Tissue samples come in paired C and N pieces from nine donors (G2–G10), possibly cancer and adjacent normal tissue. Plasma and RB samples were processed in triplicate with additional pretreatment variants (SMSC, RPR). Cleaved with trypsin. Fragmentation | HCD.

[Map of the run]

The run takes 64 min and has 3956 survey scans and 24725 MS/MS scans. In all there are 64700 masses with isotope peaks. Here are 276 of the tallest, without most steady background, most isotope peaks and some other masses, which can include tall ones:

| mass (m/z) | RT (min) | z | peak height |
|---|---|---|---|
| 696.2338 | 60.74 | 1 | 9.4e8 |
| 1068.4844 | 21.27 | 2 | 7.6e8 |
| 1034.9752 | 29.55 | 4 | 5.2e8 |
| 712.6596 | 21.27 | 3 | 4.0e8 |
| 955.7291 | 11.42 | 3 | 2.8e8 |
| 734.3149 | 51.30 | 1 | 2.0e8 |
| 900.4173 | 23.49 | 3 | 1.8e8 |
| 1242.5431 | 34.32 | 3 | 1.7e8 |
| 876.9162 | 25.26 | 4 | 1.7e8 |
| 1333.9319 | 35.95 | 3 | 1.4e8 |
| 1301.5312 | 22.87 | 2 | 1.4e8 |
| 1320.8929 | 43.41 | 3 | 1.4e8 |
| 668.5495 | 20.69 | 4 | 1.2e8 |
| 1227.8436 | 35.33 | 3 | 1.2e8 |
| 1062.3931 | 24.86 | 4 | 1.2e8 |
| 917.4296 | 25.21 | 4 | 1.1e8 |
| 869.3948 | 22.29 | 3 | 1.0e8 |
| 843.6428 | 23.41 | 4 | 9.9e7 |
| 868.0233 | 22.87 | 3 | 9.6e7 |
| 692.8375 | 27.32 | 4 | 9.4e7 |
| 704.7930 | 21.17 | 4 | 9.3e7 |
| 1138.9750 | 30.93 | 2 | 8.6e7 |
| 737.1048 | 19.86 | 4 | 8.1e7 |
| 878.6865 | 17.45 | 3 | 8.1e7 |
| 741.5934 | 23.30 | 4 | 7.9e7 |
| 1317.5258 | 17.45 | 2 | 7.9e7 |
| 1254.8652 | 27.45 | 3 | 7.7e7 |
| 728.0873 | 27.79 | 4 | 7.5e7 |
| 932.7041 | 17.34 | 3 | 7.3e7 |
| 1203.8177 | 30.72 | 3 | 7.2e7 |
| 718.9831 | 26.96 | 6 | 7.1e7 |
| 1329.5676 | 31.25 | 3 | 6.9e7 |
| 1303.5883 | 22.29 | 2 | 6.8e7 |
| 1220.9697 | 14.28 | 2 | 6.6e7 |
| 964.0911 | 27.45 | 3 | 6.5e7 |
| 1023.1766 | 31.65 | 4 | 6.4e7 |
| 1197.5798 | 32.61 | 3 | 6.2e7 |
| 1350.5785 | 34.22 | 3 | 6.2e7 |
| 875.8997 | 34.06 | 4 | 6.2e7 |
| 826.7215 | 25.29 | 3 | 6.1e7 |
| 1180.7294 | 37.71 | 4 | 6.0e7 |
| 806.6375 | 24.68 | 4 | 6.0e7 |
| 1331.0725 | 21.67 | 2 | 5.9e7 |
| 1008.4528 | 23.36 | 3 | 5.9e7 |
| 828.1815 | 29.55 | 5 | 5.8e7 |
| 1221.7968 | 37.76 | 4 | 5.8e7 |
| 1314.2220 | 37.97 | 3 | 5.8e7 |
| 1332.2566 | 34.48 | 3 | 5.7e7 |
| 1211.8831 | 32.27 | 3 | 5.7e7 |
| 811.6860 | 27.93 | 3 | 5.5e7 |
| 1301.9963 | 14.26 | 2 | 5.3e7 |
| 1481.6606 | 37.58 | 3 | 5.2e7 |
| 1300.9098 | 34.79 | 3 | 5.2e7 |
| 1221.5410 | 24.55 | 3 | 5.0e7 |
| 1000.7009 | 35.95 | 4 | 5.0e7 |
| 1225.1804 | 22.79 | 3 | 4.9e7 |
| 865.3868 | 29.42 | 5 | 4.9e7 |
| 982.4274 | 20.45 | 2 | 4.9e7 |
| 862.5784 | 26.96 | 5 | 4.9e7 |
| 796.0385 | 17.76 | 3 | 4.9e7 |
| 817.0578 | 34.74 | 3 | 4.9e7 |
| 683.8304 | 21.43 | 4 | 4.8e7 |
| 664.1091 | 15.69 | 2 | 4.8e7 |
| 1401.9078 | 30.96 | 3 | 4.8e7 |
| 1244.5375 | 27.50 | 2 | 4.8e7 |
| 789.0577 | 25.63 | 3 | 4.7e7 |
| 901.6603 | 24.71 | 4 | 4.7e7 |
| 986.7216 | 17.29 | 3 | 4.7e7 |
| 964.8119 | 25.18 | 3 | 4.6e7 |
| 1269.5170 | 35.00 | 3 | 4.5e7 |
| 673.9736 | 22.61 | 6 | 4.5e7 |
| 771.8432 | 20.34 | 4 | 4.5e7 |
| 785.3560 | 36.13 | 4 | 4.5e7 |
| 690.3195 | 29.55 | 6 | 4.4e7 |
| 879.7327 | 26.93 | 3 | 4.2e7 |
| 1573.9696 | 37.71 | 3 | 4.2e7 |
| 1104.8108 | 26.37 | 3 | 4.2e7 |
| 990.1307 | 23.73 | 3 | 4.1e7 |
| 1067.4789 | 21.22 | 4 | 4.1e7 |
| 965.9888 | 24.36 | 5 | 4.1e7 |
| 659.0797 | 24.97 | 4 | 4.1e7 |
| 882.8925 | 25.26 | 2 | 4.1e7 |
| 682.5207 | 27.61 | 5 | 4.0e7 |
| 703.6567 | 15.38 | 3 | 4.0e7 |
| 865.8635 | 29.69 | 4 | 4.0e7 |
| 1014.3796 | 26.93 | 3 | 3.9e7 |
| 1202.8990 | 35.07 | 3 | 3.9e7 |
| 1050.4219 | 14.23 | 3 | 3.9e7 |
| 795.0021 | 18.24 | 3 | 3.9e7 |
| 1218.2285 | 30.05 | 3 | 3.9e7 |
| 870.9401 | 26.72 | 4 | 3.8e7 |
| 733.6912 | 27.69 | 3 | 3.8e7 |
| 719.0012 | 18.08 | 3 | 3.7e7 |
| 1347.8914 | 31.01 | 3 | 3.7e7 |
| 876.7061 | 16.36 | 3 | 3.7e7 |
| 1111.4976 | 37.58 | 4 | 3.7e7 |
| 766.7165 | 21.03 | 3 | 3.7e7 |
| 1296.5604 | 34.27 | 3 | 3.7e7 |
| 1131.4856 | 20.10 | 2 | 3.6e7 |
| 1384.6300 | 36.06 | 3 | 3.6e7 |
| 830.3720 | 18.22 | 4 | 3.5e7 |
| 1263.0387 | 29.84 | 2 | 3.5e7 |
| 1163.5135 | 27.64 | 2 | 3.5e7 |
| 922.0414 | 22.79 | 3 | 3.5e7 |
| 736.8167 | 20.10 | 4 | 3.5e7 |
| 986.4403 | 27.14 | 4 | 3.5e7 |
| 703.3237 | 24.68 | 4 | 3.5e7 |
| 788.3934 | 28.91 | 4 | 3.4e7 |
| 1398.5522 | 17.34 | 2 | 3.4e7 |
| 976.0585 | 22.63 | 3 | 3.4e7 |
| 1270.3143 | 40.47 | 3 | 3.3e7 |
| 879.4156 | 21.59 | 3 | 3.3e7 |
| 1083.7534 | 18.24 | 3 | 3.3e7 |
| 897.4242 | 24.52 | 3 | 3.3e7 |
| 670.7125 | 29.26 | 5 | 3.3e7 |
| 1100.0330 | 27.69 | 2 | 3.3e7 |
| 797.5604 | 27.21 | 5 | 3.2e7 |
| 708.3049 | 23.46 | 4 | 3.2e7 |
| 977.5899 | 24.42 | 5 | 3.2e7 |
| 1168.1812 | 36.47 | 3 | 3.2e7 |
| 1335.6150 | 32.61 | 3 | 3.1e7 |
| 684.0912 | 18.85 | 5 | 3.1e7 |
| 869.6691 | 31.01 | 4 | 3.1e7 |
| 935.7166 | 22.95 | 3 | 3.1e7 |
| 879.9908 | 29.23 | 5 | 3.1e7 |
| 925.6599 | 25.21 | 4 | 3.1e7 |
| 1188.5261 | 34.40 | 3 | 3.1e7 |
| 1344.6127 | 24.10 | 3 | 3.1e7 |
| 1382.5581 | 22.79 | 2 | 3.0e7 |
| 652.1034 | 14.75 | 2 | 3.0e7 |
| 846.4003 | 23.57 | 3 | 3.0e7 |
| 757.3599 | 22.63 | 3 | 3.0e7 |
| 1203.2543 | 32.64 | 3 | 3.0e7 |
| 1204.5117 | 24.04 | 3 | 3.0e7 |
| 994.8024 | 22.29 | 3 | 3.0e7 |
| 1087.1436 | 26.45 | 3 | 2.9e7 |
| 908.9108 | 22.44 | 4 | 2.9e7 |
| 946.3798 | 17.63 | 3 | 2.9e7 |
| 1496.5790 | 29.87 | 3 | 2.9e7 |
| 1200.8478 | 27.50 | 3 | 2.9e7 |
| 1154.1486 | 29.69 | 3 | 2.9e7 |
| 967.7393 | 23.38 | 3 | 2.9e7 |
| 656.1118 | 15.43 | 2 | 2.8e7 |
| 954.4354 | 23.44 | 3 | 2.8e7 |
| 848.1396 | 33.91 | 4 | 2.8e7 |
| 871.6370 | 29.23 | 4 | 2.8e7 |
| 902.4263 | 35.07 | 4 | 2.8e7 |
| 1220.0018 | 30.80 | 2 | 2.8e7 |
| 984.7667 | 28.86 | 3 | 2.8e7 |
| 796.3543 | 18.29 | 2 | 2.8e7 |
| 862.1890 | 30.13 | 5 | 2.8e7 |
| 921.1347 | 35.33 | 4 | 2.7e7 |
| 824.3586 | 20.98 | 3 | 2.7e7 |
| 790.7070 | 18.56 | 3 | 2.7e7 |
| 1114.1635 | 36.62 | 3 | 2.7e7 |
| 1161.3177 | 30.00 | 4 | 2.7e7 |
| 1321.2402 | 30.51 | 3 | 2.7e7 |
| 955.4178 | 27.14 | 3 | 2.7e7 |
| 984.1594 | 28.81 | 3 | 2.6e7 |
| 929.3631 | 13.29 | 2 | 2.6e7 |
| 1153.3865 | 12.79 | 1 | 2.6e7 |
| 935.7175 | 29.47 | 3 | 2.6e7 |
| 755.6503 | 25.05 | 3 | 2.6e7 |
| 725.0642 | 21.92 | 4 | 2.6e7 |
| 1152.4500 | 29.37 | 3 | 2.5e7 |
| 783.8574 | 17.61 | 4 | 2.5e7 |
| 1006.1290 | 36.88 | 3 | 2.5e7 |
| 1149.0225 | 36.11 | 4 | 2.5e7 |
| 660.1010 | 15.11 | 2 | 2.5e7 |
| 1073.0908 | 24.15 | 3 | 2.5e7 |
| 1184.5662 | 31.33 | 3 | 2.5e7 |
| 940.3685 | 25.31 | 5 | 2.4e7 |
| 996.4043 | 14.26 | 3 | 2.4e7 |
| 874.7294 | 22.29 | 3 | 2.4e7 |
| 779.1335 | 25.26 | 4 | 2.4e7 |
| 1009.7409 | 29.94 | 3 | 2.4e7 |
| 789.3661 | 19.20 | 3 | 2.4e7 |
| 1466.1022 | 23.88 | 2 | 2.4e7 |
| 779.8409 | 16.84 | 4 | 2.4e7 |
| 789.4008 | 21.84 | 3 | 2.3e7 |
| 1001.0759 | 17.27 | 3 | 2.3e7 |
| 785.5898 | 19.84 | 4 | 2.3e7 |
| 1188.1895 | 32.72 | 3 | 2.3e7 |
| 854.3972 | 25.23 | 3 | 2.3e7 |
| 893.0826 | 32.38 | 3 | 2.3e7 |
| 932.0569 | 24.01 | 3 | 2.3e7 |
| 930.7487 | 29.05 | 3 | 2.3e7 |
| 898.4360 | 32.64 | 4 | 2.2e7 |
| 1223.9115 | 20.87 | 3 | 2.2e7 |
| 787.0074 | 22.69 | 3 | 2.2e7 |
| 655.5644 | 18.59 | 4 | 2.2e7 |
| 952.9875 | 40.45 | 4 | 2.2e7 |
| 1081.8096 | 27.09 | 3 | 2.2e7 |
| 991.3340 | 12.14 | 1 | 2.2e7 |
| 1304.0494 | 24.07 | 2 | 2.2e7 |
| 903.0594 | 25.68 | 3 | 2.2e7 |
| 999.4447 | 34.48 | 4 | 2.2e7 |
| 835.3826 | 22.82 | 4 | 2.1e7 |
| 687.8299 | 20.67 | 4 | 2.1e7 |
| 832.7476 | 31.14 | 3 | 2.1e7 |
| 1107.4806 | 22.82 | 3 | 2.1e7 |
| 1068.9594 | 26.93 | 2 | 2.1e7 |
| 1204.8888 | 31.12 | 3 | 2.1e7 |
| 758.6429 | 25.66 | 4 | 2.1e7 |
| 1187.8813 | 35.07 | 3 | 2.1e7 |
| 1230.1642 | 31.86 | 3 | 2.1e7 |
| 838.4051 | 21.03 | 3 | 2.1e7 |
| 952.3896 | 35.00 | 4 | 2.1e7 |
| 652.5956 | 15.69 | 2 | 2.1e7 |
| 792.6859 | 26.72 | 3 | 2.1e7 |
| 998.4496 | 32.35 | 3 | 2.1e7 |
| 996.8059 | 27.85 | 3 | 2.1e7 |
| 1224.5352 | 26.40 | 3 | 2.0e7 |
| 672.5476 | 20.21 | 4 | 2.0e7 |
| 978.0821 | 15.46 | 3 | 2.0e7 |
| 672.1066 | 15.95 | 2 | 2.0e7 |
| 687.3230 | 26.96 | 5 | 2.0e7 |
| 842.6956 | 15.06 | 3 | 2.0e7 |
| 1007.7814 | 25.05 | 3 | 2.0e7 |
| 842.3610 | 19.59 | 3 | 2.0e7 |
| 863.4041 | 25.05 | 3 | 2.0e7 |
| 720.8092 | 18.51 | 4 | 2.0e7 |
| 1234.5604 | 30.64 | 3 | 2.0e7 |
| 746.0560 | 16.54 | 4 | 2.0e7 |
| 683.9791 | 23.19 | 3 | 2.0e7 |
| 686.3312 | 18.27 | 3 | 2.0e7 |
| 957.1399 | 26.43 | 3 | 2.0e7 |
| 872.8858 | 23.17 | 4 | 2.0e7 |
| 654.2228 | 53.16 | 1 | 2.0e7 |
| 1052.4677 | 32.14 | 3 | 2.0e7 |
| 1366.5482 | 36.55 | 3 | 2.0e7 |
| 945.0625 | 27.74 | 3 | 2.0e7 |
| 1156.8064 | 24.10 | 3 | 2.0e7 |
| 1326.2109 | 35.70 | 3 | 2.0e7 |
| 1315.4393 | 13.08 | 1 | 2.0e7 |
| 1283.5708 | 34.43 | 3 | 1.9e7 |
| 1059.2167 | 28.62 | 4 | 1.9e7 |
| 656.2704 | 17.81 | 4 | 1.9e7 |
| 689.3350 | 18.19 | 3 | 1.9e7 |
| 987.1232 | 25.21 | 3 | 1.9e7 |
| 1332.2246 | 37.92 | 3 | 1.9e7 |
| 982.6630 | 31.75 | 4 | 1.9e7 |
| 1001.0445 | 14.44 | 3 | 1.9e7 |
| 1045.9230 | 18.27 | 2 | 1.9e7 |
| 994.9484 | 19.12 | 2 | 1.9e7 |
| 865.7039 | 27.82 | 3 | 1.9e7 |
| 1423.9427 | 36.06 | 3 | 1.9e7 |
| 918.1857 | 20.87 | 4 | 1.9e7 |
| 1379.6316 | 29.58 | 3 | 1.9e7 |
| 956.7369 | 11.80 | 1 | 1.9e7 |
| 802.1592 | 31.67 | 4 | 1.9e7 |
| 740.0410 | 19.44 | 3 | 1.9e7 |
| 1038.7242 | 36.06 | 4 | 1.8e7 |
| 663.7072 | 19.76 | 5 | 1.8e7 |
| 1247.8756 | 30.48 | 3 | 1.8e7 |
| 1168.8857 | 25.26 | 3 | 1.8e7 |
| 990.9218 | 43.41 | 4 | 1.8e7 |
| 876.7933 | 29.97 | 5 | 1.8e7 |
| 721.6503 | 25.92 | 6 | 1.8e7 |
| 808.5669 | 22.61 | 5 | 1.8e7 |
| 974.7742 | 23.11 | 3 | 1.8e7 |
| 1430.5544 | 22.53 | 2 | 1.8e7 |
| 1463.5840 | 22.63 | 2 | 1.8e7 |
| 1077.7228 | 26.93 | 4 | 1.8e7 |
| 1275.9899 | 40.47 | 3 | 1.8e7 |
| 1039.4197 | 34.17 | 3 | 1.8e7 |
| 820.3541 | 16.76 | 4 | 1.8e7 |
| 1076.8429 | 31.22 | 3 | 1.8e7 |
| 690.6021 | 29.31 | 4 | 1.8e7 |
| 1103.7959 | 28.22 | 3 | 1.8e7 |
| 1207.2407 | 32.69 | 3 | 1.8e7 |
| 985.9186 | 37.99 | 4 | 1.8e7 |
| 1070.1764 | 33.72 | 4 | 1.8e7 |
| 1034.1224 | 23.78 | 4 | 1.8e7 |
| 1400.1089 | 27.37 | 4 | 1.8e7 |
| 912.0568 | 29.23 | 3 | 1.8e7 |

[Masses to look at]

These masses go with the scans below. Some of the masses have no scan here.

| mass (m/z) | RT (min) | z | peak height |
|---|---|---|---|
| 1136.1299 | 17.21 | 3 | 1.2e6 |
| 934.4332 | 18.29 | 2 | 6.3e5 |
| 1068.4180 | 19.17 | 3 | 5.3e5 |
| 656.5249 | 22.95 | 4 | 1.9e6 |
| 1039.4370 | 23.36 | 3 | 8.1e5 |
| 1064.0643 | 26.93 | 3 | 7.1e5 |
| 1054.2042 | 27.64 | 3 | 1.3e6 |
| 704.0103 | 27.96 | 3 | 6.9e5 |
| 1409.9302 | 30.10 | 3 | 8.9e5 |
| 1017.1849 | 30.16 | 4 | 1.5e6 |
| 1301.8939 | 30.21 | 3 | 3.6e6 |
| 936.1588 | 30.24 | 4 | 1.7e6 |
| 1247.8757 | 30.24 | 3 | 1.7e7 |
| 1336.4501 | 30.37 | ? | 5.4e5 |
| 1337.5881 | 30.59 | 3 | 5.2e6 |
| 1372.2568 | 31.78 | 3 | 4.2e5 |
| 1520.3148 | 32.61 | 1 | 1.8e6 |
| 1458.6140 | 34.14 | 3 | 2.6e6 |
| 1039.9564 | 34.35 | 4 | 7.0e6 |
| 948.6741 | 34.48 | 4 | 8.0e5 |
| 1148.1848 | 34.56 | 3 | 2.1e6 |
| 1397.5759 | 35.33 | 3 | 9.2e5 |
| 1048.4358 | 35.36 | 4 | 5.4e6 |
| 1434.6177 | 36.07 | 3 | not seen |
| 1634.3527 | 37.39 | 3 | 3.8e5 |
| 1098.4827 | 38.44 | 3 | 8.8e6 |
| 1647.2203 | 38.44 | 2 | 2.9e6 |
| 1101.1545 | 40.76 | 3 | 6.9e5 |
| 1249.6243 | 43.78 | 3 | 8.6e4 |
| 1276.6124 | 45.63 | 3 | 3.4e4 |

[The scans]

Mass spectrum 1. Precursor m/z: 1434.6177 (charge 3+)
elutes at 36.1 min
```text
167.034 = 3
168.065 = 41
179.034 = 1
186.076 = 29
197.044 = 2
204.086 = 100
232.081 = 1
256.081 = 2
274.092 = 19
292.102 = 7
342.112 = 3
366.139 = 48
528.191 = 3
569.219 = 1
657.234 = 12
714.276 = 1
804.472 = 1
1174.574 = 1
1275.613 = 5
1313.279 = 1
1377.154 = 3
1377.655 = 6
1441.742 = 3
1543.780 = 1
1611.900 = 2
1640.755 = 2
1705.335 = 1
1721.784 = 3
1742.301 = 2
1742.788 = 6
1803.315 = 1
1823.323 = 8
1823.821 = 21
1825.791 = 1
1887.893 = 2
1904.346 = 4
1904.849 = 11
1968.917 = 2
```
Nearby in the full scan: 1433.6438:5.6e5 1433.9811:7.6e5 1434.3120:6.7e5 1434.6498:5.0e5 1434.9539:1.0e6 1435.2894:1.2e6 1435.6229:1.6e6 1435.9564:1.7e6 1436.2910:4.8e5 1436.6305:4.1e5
Peak labels: no assignments
Rank 1: no confident match

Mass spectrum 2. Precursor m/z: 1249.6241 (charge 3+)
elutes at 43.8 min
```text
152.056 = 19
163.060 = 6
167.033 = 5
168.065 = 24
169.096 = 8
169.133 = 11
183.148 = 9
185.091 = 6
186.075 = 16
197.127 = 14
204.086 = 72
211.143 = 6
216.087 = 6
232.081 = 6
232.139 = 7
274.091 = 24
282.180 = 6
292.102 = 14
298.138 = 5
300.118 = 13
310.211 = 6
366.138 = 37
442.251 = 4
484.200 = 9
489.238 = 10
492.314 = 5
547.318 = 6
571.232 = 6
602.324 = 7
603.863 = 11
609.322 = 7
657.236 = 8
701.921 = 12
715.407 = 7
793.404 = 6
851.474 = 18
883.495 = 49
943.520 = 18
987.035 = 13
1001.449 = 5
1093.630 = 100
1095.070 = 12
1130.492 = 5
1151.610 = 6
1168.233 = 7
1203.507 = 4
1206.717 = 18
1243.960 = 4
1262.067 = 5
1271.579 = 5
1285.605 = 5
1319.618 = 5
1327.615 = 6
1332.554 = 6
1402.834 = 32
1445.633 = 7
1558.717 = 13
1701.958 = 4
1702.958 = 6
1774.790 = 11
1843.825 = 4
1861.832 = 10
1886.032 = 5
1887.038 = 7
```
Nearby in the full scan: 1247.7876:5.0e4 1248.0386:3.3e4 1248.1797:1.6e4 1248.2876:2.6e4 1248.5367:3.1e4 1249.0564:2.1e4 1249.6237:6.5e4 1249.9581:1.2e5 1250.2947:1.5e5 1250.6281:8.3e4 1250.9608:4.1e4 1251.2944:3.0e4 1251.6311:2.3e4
Peak labels:
mz,ion
232.139,y2
489.238,y4
602.324,y5
715.407,y6
883.495,y8
442.251,y8++
1093.630,y10
547.318,y10++
1206.717,y11
603.863,y11++
1402.834,y13
701.921,y13++
1701.958,y16
851.474,y16++
1886.032,y18
943.520,y18++
987.035,y19++
1095.070,y21++
1151.610,y22++
1001.449,b10
1203.507,b12
1332.554,b13
1445.633,b14
1558.717,b15
1774.790,b17
1861.832,b18
169.096,b2-H2O
298.138,b3-H2O
1843.825,b18-H2O
169.133,internal-PV-CO
183.148,internal-LP-CO
185.091,internal-SP
197.127,internal-PV
211.143,internal-LP
282.180,internal-LPA
300.118,internal-PSD
310.211,internal-PVL
484.200,internal-PSPSD
492.314,internal-PLPAL
609.322,internal-PSDPVL
1702.958,y16 13C
1887.038,y18 13C
Rank 1: VSEPGTSSQQSDEILSESPSPSDPVLPLPALIQEGR (0.90)

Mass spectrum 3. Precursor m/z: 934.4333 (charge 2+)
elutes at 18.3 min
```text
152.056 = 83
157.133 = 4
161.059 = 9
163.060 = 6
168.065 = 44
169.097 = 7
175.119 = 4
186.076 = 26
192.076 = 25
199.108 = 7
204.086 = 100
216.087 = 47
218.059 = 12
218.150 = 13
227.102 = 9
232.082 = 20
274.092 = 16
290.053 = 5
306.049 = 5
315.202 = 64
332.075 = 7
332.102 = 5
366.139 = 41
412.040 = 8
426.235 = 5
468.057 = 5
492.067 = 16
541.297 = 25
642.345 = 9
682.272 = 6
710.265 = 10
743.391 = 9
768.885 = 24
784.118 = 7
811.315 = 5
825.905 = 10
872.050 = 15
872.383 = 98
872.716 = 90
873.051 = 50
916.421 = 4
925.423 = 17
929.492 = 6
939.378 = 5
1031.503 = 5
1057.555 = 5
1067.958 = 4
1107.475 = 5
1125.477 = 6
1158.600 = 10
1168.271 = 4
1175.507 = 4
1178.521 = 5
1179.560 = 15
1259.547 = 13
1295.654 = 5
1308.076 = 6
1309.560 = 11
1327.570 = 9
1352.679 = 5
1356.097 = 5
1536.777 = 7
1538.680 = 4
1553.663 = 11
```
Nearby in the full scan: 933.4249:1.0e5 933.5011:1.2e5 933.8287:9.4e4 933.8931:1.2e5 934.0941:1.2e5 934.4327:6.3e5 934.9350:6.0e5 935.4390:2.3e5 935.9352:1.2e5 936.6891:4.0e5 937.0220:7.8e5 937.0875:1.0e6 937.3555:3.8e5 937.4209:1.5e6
Peak labels:
mz,ion
218.150,y2
315.202,y3
541.297,y5
642.345,y6
743.391,y7
929.492,y9
1057.555,y10
1158.600,y11
1295.654,y12
1352.679,y13
768.885,y15++
825.905,y16++
218.059,b2
332.102,b3
710.265,b7
811.315,b8
939.378,b9
1125.477,b11
1327.570,b13
1553.663,b15
426.235,y4-H2O
1309.560,b13-H2O
682.272,a7
925.423,precursor-H2O++
Rank 1: GC(+57.02)NPSGHTQSVTTPEPAK (0.99)

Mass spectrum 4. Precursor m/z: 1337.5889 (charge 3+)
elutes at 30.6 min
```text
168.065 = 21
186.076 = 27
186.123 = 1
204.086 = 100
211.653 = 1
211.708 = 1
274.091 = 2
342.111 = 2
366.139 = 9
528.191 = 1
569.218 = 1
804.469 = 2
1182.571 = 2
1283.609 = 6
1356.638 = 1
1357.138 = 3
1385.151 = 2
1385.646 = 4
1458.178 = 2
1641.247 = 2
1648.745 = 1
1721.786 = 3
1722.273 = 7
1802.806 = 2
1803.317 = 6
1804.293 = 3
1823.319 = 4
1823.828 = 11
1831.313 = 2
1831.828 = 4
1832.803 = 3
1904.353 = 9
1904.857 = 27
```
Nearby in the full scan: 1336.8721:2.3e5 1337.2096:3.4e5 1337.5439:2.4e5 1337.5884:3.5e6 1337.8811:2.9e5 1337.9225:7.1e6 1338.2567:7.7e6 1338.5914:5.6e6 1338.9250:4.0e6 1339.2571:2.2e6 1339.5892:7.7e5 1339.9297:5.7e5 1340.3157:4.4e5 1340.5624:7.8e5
Peak labels: no assignments
Rank 1: no confident match

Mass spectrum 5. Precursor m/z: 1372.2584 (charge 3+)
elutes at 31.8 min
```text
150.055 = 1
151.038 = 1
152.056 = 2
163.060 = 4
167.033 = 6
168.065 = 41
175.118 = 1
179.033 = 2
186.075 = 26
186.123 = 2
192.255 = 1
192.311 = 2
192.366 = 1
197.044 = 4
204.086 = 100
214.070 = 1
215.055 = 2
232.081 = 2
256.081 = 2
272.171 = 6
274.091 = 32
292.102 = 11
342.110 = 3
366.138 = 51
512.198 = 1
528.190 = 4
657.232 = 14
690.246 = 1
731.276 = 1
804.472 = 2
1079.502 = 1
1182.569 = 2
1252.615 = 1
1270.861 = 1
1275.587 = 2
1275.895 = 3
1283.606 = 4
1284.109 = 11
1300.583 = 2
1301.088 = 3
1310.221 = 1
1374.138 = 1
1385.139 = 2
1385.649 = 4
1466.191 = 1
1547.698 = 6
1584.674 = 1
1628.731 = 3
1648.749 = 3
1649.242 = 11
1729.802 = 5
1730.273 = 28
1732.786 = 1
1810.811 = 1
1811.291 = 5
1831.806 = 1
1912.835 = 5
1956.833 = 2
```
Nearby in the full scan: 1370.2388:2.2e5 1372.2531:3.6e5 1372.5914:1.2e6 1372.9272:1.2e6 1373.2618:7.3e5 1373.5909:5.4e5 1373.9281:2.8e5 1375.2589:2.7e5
Peak labels: no assignments
Rank 1: unknown

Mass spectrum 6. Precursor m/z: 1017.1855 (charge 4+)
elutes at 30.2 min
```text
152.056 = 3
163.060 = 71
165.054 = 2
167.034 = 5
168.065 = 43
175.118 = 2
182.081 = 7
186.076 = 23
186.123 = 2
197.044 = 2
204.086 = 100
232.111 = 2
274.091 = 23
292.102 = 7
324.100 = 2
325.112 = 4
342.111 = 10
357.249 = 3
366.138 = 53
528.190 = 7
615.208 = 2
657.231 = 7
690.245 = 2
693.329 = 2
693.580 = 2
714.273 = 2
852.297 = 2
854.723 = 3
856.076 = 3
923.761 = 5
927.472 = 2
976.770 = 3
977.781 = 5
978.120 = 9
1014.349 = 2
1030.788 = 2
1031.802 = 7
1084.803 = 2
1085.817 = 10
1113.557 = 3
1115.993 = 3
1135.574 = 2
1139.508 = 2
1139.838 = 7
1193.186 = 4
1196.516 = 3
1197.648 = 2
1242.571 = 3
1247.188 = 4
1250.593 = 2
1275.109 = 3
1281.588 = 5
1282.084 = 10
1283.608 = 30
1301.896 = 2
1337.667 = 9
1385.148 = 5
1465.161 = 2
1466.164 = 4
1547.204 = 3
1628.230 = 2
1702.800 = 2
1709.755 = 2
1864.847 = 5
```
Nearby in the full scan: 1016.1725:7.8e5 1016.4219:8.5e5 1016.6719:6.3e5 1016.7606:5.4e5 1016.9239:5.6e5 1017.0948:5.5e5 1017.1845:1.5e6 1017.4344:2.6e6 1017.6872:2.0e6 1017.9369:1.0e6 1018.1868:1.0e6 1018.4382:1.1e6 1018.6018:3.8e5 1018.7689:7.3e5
Peak labels: no assignments
Rank 1: unknown

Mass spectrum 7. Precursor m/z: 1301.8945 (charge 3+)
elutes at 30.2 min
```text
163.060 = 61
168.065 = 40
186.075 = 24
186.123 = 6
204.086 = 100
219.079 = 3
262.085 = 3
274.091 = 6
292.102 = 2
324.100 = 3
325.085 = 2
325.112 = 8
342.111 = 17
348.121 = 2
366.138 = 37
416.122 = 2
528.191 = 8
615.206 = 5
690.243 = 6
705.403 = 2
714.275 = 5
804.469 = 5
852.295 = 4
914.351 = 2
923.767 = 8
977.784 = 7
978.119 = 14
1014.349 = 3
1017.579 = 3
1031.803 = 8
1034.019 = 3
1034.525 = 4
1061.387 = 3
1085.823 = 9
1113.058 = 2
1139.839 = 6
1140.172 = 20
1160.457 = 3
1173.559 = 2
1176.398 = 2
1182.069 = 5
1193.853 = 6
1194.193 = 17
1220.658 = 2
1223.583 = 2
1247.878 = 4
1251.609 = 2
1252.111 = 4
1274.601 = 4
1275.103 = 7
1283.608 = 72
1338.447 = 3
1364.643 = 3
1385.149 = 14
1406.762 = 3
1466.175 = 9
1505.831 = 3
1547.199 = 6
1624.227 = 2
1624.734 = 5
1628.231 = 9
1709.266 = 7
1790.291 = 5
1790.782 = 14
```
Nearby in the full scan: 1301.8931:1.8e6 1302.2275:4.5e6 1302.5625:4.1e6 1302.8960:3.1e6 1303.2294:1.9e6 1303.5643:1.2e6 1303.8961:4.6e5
Peak labels:
mz,ion
342.111,y2
615.206,y5
714.275,y6
914.351,y8
1061.387,y9
1160.457,y10
705.403,b7
804.469,b8
1017.579,b10
324.100,y2-H2O
168.065,HexNAc-2H2O oxonium
186.075,HexNAc-H2O oxonium
204.086,HexNAc oxonium
366.138,HexHexNAc oxonium
528.191,Hex2HexNAc oxonium
923.767,Y2+++
977.784,Y3+++
1031.803,Y4+++
1085.823,Y5+++
1182.069,Y0++
1283.608,Y1++
1385.149,Y2++
1466.175,Y3++
1547.199,Y4++
1628.231,Y5++
186.123,internal-GK
219.079,internal-M(+15.99)A
262.085,internal-TC(+57.02)
348.121,internal-M(+15.99)AE
978.119,Y3+++ 13C
Rank 1: LAGKPTHVNVSVVM(+15.99)AEVDGTC(+57.02)Y plus an N-glycan near 1541 Da; its composition is open (0.90)

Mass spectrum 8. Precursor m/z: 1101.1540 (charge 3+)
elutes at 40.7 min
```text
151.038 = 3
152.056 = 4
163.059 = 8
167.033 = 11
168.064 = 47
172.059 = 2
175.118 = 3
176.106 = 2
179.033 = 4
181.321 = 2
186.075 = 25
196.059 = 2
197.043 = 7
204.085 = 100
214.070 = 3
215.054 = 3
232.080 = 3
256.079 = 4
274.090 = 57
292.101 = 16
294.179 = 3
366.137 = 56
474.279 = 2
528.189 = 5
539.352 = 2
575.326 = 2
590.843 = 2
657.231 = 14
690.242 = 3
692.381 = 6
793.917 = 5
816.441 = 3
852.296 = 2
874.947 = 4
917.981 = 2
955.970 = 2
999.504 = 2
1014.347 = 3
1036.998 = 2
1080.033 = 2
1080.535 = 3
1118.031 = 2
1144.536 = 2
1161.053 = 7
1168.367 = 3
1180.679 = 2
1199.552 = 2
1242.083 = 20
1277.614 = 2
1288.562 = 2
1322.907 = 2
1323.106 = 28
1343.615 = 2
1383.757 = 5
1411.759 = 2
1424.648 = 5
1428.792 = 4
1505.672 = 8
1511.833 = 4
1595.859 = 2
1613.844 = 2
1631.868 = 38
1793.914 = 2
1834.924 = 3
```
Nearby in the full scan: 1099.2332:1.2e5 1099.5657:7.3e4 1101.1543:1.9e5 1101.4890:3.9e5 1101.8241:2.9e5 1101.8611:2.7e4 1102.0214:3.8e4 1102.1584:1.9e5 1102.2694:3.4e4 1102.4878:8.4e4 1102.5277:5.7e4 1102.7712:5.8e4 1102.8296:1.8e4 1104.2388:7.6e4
Peak labels:
mz,ion
175.118,y1
474.279,y3
575.326,y4
1180.679,y10
590.843,y10++
168.064,HexNAc-2H2O oxonium
186.075,HexNAc-H2O oxonium
204.085,HexNAc oxonium
274.090,NeuAc-H2O oxonium
292.101,NeuAc oxonium
366.137,HexHexNAc oxonium
528.189,Hex2HexNAc oxonium
657.231,HexHexNAcNeuAc oxonium
816.441,Y1++
917.981,Y2++
1080.033,Y4++
1161.053,Y5++
1428.792,Y0
1631.868,Y1
294.179,internal-PPV
1080.535,Y4++ 13C
Rank 1: FTPPVVN(+1872.65)VTWLR (0.90)

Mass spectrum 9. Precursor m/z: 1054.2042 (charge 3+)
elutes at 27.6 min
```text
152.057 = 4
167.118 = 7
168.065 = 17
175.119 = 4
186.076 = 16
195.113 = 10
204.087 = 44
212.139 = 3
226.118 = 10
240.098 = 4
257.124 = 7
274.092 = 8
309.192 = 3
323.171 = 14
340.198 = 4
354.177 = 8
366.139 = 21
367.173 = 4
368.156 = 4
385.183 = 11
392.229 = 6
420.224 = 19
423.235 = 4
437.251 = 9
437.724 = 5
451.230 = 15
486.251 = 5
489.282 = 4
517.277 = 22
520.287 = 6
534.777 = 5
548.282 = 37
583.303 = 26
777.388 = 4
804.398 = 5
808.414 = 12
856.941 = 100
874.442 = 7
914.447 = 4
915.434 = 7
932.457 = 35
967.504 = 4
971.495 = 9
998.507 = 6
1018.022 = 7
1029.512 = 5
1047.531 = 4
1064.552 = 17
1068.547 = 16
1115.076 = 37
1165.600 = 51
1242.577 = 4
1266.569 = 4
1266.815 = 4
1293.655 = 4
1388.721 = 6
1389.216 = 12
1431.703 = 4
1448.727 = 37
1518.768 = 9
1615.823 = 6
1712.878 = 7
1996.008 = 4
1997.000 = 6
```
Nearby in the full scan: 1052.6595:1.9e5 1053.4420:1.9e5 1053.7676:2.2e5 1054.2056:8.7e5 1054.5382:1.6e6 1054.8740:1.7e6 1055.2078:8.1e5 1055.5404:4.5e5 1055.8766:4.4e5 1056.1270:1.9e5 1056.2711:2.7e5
Peak labels:
mz,ion
175.119,y1
777.388,y7
874.442,y8
437.724,y8++
971.495,y9
486.251,y9++
1068.547,y10
534.777,y10++
1165.600,y11
583.303,y11++
1293.655,y12
1518.768,y14
1615.823,y15
808.414,y15++
1712.878,y16
856.941,y16++
1018.022,y19++
1115.076,y21++
1388.721,y26++
257.124,b2
385.183,b3
804.398,b7
932.457,b8
1029.512,b9
1448.727,b13
1996.008,b18
240.098,b2-NH3
367.173,b3-H2O
368.156,b3-NH3
914.447,b8-H2O
915.434,b8-NH3
1431.703,b13-NH3
167.118,internal-PP-CO
195.113,internal-PP
226.118,internal-QP
323.171,internal-QPP
354.177,internal-QQP
420.224,internal-QPPP
451.230,internal-QQPP
517.277,internal-PPPPQ
548.282,internal-PPPQQ
1389.216,y26++ 13C
1997.000,b18 13C
Rank 1: QQQPPPQQPPPPQPPPQQPPPPPSYSPAR (0.98)

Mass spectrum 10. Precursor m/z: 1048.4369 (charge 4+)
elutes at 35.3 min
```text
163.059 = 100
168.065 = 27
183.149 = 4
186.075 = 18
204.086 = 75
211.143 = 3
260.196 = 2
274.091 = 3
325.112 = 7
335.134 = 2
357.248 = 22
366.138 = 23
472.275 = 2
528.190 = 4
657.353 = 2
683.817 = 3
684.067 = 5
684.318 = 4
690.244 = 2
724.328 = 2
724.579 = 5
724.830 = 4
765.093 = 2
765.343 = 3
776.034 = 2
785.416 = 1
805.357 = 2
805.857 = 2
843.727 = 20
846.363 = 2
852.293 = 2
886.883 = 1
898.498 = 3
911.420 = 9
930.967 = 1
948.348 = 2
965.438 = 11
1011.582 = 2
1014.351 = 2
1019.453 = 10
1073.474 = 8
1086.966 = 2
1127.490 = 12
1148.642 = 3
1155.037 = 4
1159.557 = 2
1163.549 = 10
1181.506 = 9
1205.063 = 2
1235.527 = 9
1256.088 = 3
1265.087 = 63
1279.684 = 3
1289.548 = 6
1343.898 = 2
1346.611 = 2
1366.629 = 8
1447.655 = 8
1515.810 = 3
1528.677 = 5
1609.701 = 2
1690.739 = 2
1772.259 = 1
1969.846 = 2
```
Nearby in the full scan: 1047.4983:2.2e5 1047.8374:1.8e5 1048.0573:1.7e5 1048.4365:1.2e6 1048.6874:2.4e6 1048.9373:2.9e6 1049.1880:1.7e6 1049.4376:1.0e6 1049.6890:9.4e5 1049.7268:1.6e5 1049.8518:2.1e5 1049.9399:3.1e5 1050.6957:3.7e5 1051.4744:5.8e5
Peak labels:
mz,ion
260.196,y2
357.248,y3
472.275,y4
657.353,y6
785.416,y7
898.498,y8
1011.582,y9
1148.642,y10
1279.684,y11
1515.810,y13
930.967,y16++
335.134,b3
948.348,b8
1969.846,b17
168.065,HexNAc-2H2O oxonium
186.075,HexNAc-H2O oxonium
204.086,HexNAc oxonium
366.138,HexHexNAc oxonium
528.190,Hex2HexNAc oxonium
683.817,Y2++++
724.328,Y3++++
776.034,Y0+++
805.357,Y5++++
843.727,Y1+++
911.420,Y2+++
965.438,Y3+++
1019.453,Y4+++
1073.474,Y5+++
1163.549,Y0++
1265.087,Y1++
1366.629,Y2++
1447.655,Y3++
1528.677,Y4++
1609.701,Y5++
183.149,internal-PL-CO
211.143,internal-PL
684.067,Y2++++ 13C
684.318,Y2++++ 13C2
724.579,Y3++++ 13C
724.830,Y3++++ 13C2
Rank 1: YGN(+1864.63)MTEDHVMHLLQNADPLK (0.90)

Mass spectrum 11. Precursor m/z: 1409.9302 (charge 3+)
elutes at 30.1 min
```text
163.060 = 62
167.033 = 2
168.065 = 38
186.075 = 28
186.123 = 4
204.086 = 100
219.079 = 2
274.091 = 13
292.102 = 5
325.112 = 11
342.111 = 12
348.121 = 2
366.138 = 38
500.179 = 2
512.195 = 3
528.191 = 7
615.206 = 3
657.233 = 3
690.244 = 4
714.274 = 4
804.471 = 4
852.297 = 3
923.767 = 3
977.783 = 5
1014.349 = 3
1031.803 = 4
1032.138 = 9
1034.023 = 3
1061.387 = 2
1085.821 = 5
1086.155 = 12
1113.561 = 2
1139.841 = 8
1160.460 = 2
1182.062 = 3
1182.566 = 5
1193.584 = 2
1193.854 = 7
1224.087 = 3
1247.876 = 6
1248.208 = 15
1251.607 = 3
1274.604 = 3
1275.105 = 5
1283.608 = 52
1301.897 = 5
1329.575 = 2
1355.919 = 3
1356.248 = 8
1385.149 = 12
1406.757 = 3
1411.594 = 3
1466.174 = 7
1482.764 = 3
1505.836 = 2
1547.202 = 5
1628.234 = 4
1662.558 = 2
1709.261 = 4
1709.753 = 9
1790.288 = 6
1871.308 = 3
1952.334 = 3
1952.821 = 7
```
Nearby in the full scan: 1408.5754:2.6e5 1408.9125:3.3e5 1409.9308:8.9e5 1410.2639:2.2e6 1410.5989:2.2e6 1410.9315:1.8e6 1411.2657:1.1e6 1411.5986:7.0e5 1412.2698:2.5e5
Peak labels:
mz,ion
342.111,y2
500.179,y4
615.206,y5
714.274,y6
1061.387,y9
1160.460,y10
804.471,b8
168.065,HexNAc-2H2O oxonium
186.075,HexNAc-H2O oxonium
204.086,HexNAc oxonium
366.138,HexHexNAc oxonium
528.191,Hex2HexNAc oxonium
923.767,Y2+++
977.783,Y3+++
1031.803,Y4+++
1085.821,Y5+++
1182.062,Y0++
1283.608,Y1++
1385.149,Y2++
1466.174,Y3++
1547.202,Y4++
1628.234,Y5++
186.123,internal-GK
219.079,internal-M(+15.99)A
348.121,internal-M(+15.99)AE
1032.138,Y4+++ 13C
1086.155,Y5+++ 13C
1182.566,Y0++ 13C
Rank 1: LAGKPTHVNVSVVM(+15.99)AEVDGTC(+57.02)Y carrying about 1865 Da of N-glycan of unsettled composition (0.90)

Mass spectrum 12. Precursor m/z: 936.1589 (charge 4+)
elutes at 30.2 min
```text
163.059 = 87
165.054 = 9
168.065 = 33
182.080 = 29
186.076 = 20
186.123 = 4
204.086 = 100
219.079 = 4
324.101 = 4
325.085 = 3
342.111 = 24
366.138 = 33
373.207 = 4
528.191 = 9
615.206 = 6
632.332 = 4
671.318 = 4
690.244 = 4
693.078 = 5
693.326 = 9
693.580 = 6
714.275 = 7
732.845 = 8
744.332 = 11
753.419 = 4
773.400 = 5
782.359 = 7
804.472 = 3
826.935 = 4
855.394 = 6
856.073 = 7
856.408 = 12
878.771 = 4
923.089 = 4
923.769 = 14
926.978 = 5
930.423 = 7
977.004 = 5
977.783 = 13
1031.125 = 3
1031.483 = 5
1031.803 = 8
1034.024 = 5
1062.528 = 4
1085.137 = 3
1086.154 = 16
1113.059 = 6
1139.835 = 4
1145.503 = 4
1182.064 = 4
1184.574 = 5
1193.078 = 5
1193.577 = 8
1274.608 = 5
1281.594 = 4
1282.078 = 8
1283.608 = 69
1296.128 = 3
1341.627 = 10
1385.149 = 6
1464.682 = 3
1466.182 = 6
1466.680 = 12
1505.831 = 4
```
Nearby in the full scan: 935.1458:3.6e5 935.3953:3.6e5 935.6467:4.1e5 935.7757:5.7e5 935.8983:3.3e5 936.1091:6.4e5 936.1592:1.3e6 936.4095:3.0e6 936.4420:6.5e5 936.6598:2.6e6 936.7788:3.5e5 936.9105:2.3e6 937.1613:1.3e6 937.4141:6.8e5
Peak labels:
mz,ion
182.080,y1
342.111,y2
615.206,y5
714.275,y6
804.472,b8
324.101,y2-H2O
168.065,HexNAc-2H2O oxonium
186.076,HexNAc-H2O oxonium
204.086,HexNAc oxonium
366.138,HexHexNAc oxonium
528.191,Hex2HexNAc oxonium
693.078,Y2++++
856.073,Y1+++
923.769,Y2+++
977.783,Y3+++
1031.803,Y4+++
1182.064,Y0++
1283.608,Y1++
1385.149,Y2++
1466.182,Y3++
186.123,internal-GK
219.079,internal-M(+15.99)A
693.326,Y2++++ 13C
693.580,Y2++++ 13C2
856.408,Y1+++ 13C
1466.680,Y3++ 13C
Rank 1: LAGKPTHVN(+1378.48)VSVVM(+15.99)AEVDGTC(+57.02)Y (0.90)

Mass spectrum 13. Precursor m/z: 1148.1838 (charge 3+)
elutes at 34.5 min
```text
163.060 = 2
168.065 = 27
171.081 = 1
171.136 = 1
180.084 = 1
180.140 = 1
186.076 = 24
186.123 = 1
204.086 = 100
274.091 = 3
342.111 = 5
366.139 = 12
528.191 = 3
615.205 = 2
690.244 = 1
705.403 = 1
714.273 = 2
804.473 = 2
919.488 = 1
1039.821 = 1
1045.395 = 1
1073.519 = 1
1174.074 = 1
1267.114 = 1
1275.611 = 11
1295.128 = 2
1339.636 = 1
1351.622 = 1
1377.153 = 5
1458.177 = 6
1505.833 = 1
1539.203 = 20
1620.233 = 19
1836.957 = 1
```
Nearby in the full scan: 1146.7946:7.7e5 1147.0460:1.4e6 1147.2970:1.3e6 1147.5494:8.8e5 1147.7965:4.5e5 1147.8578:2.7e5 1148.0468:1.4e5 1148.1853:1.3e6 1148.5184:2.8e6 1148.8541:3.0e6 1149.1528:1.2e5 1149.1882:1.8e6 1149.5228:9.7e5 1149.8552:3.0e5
Peak labels:
mz,ion
342.111,y2
615.205,y5
714.273,y6
1045.395,y9
705.403,b7
804.473,b8
168.065,HexNAc-2H2O oxonium
186.076,HexNAc-H2O oxonium
204.086,HexNAc oxonium
366.139,HexHexNAc oxonium
528.191,Hex2HexNAc oxonium
1174.074,Y0++
1275.611,Y1++
1377.153,Y2++
1458.177,Y3++
1539.203,Y4++
1620.233,Y5++
186.123,internal-GK
Rank 1: LAGKPTHVN(+1095.40)VSVVMAEVDGTC(+57.02)Y (0.90)

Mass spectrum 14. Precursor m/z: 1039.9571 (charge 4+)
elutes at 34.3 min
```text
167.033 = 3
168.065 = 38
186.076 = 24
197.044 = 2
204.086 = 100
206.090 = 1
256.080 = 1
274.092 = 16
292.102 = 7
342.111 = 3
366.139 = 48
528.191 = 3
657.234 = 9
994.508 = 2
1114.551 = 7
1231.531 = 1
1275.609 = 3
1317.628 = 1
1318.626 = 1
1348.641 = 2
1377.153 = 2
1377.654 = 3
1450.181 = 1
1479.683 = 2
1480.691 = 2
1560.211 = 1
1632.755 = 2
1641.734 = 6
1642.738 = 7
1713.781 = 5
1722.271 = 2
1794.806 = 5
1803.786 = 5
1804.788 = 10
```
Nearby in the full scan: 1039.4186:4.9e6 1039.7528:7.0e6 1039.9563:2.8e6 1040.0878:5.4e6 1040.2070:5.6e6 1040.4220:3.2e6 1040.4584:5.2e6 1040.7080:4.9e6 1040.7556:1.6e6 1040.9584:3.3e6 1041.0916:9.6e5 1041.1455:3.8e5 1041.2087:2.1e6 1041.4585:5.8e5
Peak labels: no assignments
Rank 1: none found

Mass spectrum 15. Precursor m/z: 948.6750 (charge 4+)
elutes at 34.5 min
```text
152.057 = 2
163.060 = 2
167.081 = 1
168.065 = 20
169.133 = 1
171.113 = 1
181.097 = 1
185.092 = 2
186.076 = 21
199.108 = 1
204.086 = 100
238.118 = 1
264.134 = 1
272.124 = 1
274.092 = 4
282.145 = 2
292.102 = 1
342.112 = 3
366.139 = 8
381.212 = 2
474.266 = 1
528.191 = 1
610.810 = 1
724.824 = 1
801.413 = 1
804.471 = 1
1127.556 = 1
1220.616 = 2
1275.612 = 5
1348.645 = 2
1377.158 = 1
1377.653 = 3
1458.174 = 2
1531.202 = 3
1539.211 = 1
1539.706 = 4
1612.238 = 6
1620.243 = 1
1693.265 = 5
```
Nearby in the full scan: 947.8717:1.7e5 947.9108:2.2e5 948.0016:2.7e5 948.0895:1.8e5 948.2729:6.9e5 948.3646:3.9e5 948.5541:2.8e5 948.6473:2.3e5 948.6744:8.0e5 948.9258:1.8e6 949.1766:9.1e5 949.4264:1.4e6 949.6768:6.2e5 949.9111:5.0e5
Peak labels: no assignments
Rank 1: no peptide assigned

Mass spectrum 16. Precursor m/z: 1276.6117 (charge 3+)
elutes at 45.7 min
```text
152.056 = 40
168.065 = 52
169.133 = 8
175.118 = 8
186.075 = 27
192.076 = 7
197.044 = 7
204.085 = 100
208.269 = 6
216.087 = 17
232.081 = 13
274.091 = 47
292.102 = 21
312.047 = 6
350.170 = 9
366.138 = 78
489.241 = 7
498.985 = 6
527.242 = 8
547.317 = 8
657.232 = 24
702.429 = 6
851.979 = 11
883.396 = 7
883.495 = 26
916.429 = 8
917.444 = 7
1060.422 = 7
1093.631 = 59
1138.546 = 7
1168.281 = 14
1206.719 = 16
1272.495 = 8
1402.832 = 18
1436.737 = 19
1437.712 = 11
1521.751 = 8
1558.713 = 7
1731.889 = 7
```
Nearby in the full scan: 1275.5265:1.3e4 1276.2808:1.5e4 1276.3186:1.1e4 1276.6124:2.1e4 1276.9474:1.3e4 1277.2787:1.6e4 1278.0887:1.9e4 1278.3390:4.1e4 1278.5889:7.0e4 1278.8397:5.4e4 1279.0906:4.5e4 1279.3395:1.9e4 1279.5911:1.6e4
Peak labels:
mz,ion
175.118,y1
489.241,y4
883.495,y8
1093.631,y10
547.317,y10++
1206.719,y11
1402.832,y13
1558.713,b15
Rank 1: VSEPGTSSQQSDEILSESPS(+79.97)PSDPVLPLPALIQEGR picked at isotope +1 (0.20); alternatively VSEPGTSSQQSDEILSES(+79.97)PSPSDPVLPLPALIQEGR picked at isotope +1 (0.20); alternatively VSEPGTSSQQSDEILSESPSPS(+79.97)DPVLPLPALIQEGR picked at isotope +1 (0.05)

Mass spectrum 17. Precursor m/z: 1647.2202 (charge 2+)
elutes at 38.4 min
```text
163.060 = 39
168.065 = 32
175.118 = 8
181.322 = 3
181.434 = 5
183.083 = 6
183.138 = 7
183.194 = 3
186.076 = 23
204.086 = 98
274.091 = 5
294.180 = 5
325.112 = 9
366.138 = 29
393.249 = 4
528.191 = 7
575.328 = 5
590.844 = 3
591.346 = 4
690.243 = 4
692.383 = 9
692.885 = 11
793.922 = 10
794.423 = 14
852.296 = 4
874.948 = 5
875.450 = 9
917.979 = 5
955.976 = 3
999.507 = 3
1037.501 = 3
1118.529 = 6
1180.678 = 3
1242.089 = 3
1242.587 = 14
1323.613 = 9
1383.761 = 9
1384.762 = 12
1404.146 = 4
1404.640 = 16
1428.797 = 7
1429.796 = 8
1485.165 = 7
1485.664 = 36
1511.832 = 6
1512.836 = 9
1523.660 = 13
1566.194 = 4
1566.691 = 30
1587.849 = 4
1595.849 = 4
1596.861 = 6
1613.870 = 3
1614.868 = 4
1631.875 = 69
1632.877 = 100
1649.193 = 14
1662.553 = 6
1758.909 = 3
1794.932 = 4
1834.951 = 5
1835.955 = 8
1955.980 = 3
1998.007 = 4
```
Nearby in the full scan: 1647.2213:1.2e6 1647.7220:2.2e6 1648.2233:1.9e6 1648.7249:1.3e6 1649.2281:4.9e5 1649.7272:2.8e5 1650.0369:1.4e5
Peak labels:
mz,ion
175.118,y1
575.328,y4
1180.678,y10
590.844,y10++
168.065,HexNAc-2H2O oxonium
186.076,HexNAc-H2O oxonium
204.086,HexNAc oxonium
366.138,HexHexNAc oxonium
528.191,Hex2HexNAc oxonium
917.979,Y2++
1428.797,Y0
1631.875,Y1
1834.951,Y2
294.180,internal-PPV
393.249,internal-PPVV
591.346,y10++ 13C
1429.796,Y0 13C
1632.877,Y1 13C
1835.955,Y2 13C
Rank 1: FTPPVVNVTWLR plus an N-glycan near 1865 Da; its composition is open (0.90)

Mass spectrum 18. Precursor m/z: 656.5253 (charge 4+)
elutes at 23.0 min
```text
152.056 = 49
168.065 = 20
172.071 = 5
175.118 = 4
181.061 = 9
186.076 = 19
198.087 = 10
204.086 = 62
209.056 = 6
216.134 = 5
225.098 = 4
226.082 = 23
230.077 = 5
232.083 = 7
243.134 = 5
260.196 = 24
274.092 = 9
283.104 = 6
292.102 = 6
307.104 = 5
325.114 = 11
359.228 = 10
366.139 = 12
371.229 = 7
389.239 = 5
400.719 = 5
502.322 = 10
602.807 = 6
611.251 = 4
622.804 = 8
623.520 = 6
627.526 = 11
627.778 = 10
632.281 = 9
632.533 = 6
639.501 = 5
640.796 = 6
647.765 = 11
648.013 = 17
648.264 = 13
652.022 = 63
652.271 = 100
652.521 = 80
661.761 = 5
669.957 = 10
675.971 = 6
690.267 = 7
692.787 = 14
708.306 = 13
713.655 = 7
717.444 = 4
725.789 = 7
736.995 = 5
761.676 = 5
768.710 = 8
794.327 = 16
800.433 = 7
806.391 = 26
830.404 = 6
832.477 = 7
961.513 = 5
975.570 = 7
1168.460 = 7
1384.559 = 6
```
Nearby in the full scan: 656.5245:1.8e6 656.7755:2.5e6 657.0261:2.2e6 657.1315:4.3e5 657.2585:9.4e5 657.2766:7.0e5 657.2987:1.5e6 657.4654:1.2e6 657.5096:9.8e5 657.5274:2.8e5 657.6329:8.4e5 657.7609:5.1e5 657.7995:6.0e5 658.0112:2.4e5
Peak labels:
mz,ion
260.196,y2
389.239,y3
502.322,y4
717.444,y6
359.228,y6++
832.477,y7
961.513,y8
602.807,y10++
669.957,y16+++
708.306,y17+++
794.327,y20+++
371.229,y3-H2O
225.098,b2-H2O
226.082,b2-NH3
283.104,b3-NH3
652.022,precursor-H2O++++
652.271,precursor-NH3++++
652.521,precursor-NH3++++ 13C
Rank 1: QNGSNDSDRY(+79.97)SDNEEDSKIELK (0.35); alternatively QNGS(+79.97)NDSDRYSDNEEDSKIELK (0.20); alternatively QNGSNDS(+79.97)DRYSDNEEDSKIELK (0.20); alternatively QNGSNDSDRYS(+79.97)DNEEDSKIELK (0.15)

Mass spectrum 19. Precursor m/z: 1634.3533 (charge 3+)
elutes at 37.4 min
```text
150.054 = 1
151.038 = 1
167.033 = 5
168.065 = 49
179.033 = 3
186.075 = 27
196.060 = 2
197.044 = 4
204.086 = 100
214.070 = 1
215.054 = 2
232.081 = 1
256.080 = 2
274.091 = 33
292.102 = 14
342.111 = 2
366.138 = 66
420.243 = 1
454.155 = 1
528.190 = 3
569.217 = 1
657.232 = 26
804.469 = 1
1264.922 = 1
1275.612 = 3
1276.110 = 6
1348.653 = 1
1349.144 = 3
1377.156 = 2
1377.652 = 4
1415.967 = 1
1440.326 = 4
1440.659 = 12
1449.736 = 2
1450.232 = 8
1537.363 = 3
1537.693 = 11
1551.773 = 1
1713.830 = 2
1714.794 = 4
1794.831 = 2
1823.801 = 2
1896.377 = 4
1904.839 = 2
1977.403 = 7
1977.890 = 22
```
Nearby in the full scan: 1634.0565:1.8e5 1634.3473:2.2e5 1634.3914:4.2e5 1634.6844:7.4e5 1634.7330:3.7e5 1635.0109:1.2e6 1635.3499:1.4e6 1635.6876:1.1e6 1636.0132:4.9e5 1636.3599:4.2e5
Peak labels: no assignments
Rank 1: unassigned

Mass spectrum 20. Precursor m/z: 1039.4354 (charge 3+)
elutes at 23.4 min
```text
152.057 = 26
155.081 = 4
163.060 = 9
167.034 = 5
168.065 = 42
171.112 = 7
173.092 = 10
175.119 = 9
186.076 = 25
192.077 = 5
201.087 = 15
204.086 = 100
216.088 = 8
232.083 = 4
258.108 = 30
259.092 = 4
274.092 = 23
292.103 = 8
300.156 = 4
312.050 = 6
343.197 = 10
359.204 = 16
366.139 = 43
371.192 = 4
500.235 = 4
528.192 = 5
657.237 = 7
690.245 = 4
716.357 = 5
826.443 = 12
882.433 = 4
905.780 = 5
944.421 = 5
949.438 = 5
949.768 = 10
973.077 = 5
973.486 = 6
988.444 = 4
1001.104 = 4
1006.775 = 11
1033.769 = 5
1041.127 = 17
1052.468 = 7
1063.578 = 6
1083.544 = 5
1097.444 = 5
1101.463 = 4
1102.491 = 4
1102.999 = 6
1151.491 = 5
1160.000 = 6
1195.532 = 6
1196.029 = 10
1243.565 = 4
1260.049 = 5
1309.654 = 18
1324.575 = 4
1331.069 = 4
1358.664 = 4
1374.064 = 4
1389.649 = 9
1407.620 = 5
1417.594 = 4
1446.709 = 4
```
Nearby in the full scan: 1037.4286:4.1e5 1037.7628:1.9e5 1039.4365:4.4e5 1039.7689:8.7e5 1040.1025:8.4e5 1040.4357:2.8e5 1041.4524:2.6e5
Peak labels:
mz,ion
175.119,y1
359.204,y3
1052.468,y9
1407.620,y12
1151.491,y21++
201.087,b2
258.108,b3
371.192,b4
500.235,b5
826.443,y8-H3PO4
1083.544,y10-H3PO4
1446.709,y13-H3PO4
944.421,y17-H3PO4++
1102.491,y21-H3PO4++
1160.000,y22-H3PO4++
1195.532,y23-H3PO4++
1260.049,y24-H3PO4++
1324.575,y25-H3PO4++
173.092,a2
343.197,a4
1006.775,precursor-H3PO4+++
300.156,internal-EGL
1102.999,y21-H3PO4++ 13C
1196.029,y23-H3PO4++ 13C
Rank 1: AEGLEEADTGASGC(+57.02)HSHPEEQPTSIS(+79.97)PSR (0.75); alternatively AEGLEEADTGASGC(+57.02)HSHPEEQPTS(+79.97)ISPSR (0.15)

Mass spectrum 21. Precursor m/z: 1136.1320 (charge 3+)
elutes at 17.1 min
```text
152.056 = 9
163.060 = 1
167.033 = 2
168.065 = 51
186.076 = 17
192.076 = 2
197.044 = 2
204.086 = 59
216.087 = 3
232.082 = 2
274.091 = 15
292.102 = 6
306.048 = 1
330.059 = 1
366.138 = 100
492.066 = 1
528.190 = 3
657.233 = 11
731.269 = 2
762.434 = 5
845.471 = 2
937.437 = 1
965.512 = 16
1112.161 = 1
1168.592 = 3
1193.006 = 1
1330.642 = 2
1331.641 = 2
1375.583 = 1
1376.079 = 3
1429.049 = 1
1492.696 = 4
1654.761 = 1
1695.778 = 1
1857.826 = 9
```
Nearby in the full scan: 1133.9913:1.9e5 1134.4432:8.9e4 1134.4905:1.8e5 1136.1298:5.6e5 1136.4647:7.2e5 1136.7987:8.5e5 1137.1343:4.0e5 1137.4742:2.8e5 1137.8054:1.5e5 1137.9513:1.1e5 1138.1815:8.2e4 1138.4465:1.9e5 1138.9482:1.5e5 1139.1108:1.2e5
Peak labels: no assignments
Rank 1: unassigned

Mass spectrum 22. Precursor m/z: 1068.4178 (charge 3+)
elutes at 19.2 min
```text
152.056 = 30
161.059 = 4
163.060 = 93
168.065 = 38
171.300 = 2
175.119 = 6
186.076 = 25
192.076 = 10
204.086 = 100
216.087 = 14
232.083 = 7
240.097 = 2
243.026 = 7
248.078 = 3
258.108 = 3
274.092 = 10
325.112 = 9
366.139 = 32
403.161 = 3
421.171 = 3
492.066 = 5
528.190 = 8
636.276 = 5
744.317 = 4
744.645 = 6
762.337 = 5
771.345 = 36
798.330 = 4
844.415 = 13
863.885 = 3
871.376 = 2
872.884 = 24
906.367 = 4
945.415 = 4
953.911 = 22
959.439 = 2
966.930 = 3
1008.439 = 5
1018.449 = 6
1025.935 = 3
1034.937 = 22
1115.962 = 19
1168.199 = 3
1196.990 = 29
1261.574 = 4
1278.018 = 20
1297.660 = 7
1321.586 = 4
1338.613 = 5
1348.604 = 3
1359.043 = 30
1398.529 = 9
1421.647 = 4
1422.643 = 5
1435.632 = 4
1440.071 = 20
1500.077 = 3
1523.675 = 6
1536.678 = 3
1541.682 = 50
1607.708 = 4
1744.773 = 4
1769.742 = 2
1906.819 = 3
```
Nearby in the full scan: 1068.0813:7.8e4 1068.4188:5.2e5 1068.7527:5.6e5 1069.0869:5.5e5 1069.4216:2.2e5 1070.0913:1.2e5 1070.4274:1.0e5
Peak labels:
mz,ion
175.119,y1
258.108,b2
421.171,b3
240.097,b2-H2O
403.161,b3-H2O
168.065,HexNAc-2H2O oxonium
186.076,HexNAc-H2O oxonium
204.086,HexNAc oxonium
366.139,HexHexNAc oxonium
528.190,Hex2HexNAc oxonium
636.276,Y3+++
744.317,Y5+++
771.345,Y1++
872.884,Y2++
953.911,Y3++
1034.937,Y4++
1115.962,Y5++
1338.613,Y0
1541.682,Y1
1744.773,Y2
1906.819,Y3
744.645,Y5+++ 13C
Rank 1: EQYIHENYSR plus an N-glycan near 1865 Da; its composition is open (0.90)

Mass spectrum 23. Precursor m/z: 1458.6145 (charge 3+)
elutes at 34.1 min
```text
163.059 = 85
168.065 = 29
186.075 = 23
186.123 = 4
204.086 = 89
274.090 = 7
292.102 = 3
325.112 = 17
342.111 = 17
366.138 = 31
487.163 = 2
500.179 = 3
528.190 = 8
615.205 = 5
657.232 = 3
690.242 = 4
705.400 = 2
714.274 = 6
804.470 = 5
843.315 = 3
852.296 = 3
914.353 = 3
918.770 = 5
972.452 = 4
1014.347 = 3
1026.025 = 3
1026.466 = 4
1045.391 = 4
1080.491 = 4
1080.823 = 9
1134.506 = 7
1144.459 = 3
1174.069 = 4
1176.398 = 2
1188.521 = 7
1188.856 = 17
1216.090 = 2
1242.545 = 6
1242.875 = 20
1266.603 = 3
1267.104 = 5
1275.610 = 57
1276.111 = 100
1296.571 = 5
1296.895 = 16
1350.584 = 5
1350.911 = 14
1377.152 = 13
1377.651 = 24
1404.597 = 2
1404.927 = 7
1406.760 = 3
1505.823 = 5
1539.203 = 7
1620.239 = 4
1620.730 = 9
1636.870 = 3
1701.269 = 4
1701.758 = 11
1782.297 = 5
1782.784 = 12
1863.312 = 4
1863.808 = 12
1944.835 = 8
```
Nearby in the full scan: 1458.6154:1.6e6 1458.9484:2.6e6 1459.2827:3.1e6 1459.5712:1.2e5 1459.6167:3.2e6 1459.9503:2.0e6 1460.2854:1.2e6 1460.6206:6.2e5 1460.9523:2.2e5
Peak labels:
mz,ion
342.111,y2
500.179,y4
615.205,y5
714.274,y6
843.315,y7
914.353,y8
1045.391,y9
1144.459,y10
705.400,b7
804.470,b8
1863.808,y17-NH3
168.065,HexNAc-2H2O oxonium
186.075,HexNAc-H2O oxonium
204.086,HexNAc oxonium
366.138,HexHexNAc oxonium
528.190,Hex2HexNAc oxonium
972.452,Y3+++
1026.466,Y4+++
1080.491,Y5+++
1174.069,Y0++
1275.610,Y1++
1377.152,Y2++
1539.203,Y4++
1620.239,Y5++
186.123,internal-GK
1080.823,Y5+++ 13C
1276.111,Y1++ 13C
1377.651,Y2++ 13C
1620.730,Y5++ 13C
Rank 1: LAGKPTHVNVSVVMAEVDGTC(+57.02)Y carrying about 2027 Da of N-glycan of unsettled composition (0.90)

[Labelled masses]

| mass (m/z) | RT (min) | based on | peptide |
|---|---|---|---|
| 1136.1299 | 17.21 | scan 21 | unassigned |
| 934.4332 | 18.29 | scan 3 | GC(+57.02)NPSGHTQSVTTPEPAK |
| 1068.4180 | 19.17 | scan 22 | EQYIHENYSR carrying about 1865 Da of N-glycan of unsettled composition |
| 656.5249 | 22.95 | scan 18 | QNGSNDSDRY(+79.97)SDNEEDSKIELK (site uncertain) |
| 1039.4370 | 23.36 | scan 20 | AEGLEEADTGASGC(+57.02)HSHPEEQPTSIS(+79.97)PSR (site uncertain) |
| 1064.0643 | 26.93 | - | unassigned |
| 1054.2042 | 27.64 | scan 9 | QQQPPPQQPPPPQPPPQQPPPPPSYSPAR |
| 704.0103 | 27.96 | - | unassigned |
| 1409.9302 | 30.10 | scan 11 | LAGKPTHVNVSVVM(+15.99)AEVDGTC(+57.02)Y with an N-glycan of about 1865 Da, composition not settled |
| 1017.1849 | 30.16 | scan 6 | unassigned |
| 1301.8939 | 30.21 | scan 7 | LAGKPTHVNVSVVM(+15.99)AEVDGTC(+57.02)Y plus an N-glycan near 1541 Da; its composition is open |
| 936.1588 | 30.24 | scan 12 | LAGKPTHVN(+1378.48)VSVVM(+15.99)AEVDGTC(+57.02)Y |
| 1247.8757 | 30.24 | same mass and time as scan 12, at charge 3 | LAGKPTHVN(+1378.48)VSVVM(+15.99)AEVDGTC(+57.02)Y |
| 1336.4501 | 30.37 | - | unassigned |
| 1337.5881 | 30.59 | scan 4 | unassigned |
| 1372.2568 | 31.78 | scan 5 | unassigned |
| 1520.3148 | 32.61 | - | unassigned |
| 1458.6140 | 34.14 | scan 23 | LAGKPTHVNVSVVMAEVDGTC(+57.02)Y with an N-glycan of about 2027 Da, composition not settled |
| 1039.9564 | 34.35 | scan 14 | unassigned |
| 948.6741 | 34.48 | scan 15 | unassigned |
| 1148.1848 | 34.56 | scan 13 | LAGKPTHVN(+1095.40)VSVVMAEVDGTC(+57.02)Y |
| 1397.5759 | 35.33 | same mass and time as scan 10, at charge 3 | YGN(+1864.63)MTEDHVMHLLQNADPLK |
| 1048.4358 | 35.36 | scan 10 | YGN(+1864.63)MTEDHVMHLLQNADPLK |
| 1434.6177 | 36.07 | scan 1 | unassigned |
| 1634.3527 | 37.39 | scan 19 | unassigned |
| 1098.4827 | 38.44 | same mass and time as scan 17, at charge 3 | FTPPVVNVTWLR, glycosylated (about 1865 Da of glycan, composition uncertain) |
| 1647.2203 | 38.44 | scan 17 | FTPPVVNVTWLR with an N-glycan of about 1865 Da, composition not settled |
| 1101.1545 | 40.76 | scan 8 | FTPPVVN(+1872.65)VTWLR |
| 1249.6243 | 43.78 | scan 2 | VSEPGTSSQQSDEILSESPSPSDPVLPLPALIQEGR |
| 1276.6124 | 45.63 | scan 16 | VSEPGTSSQQSDEILSESPS(+79.97)PSDPVLPLPALIQEGR picked at isotope +1 (only a guess) |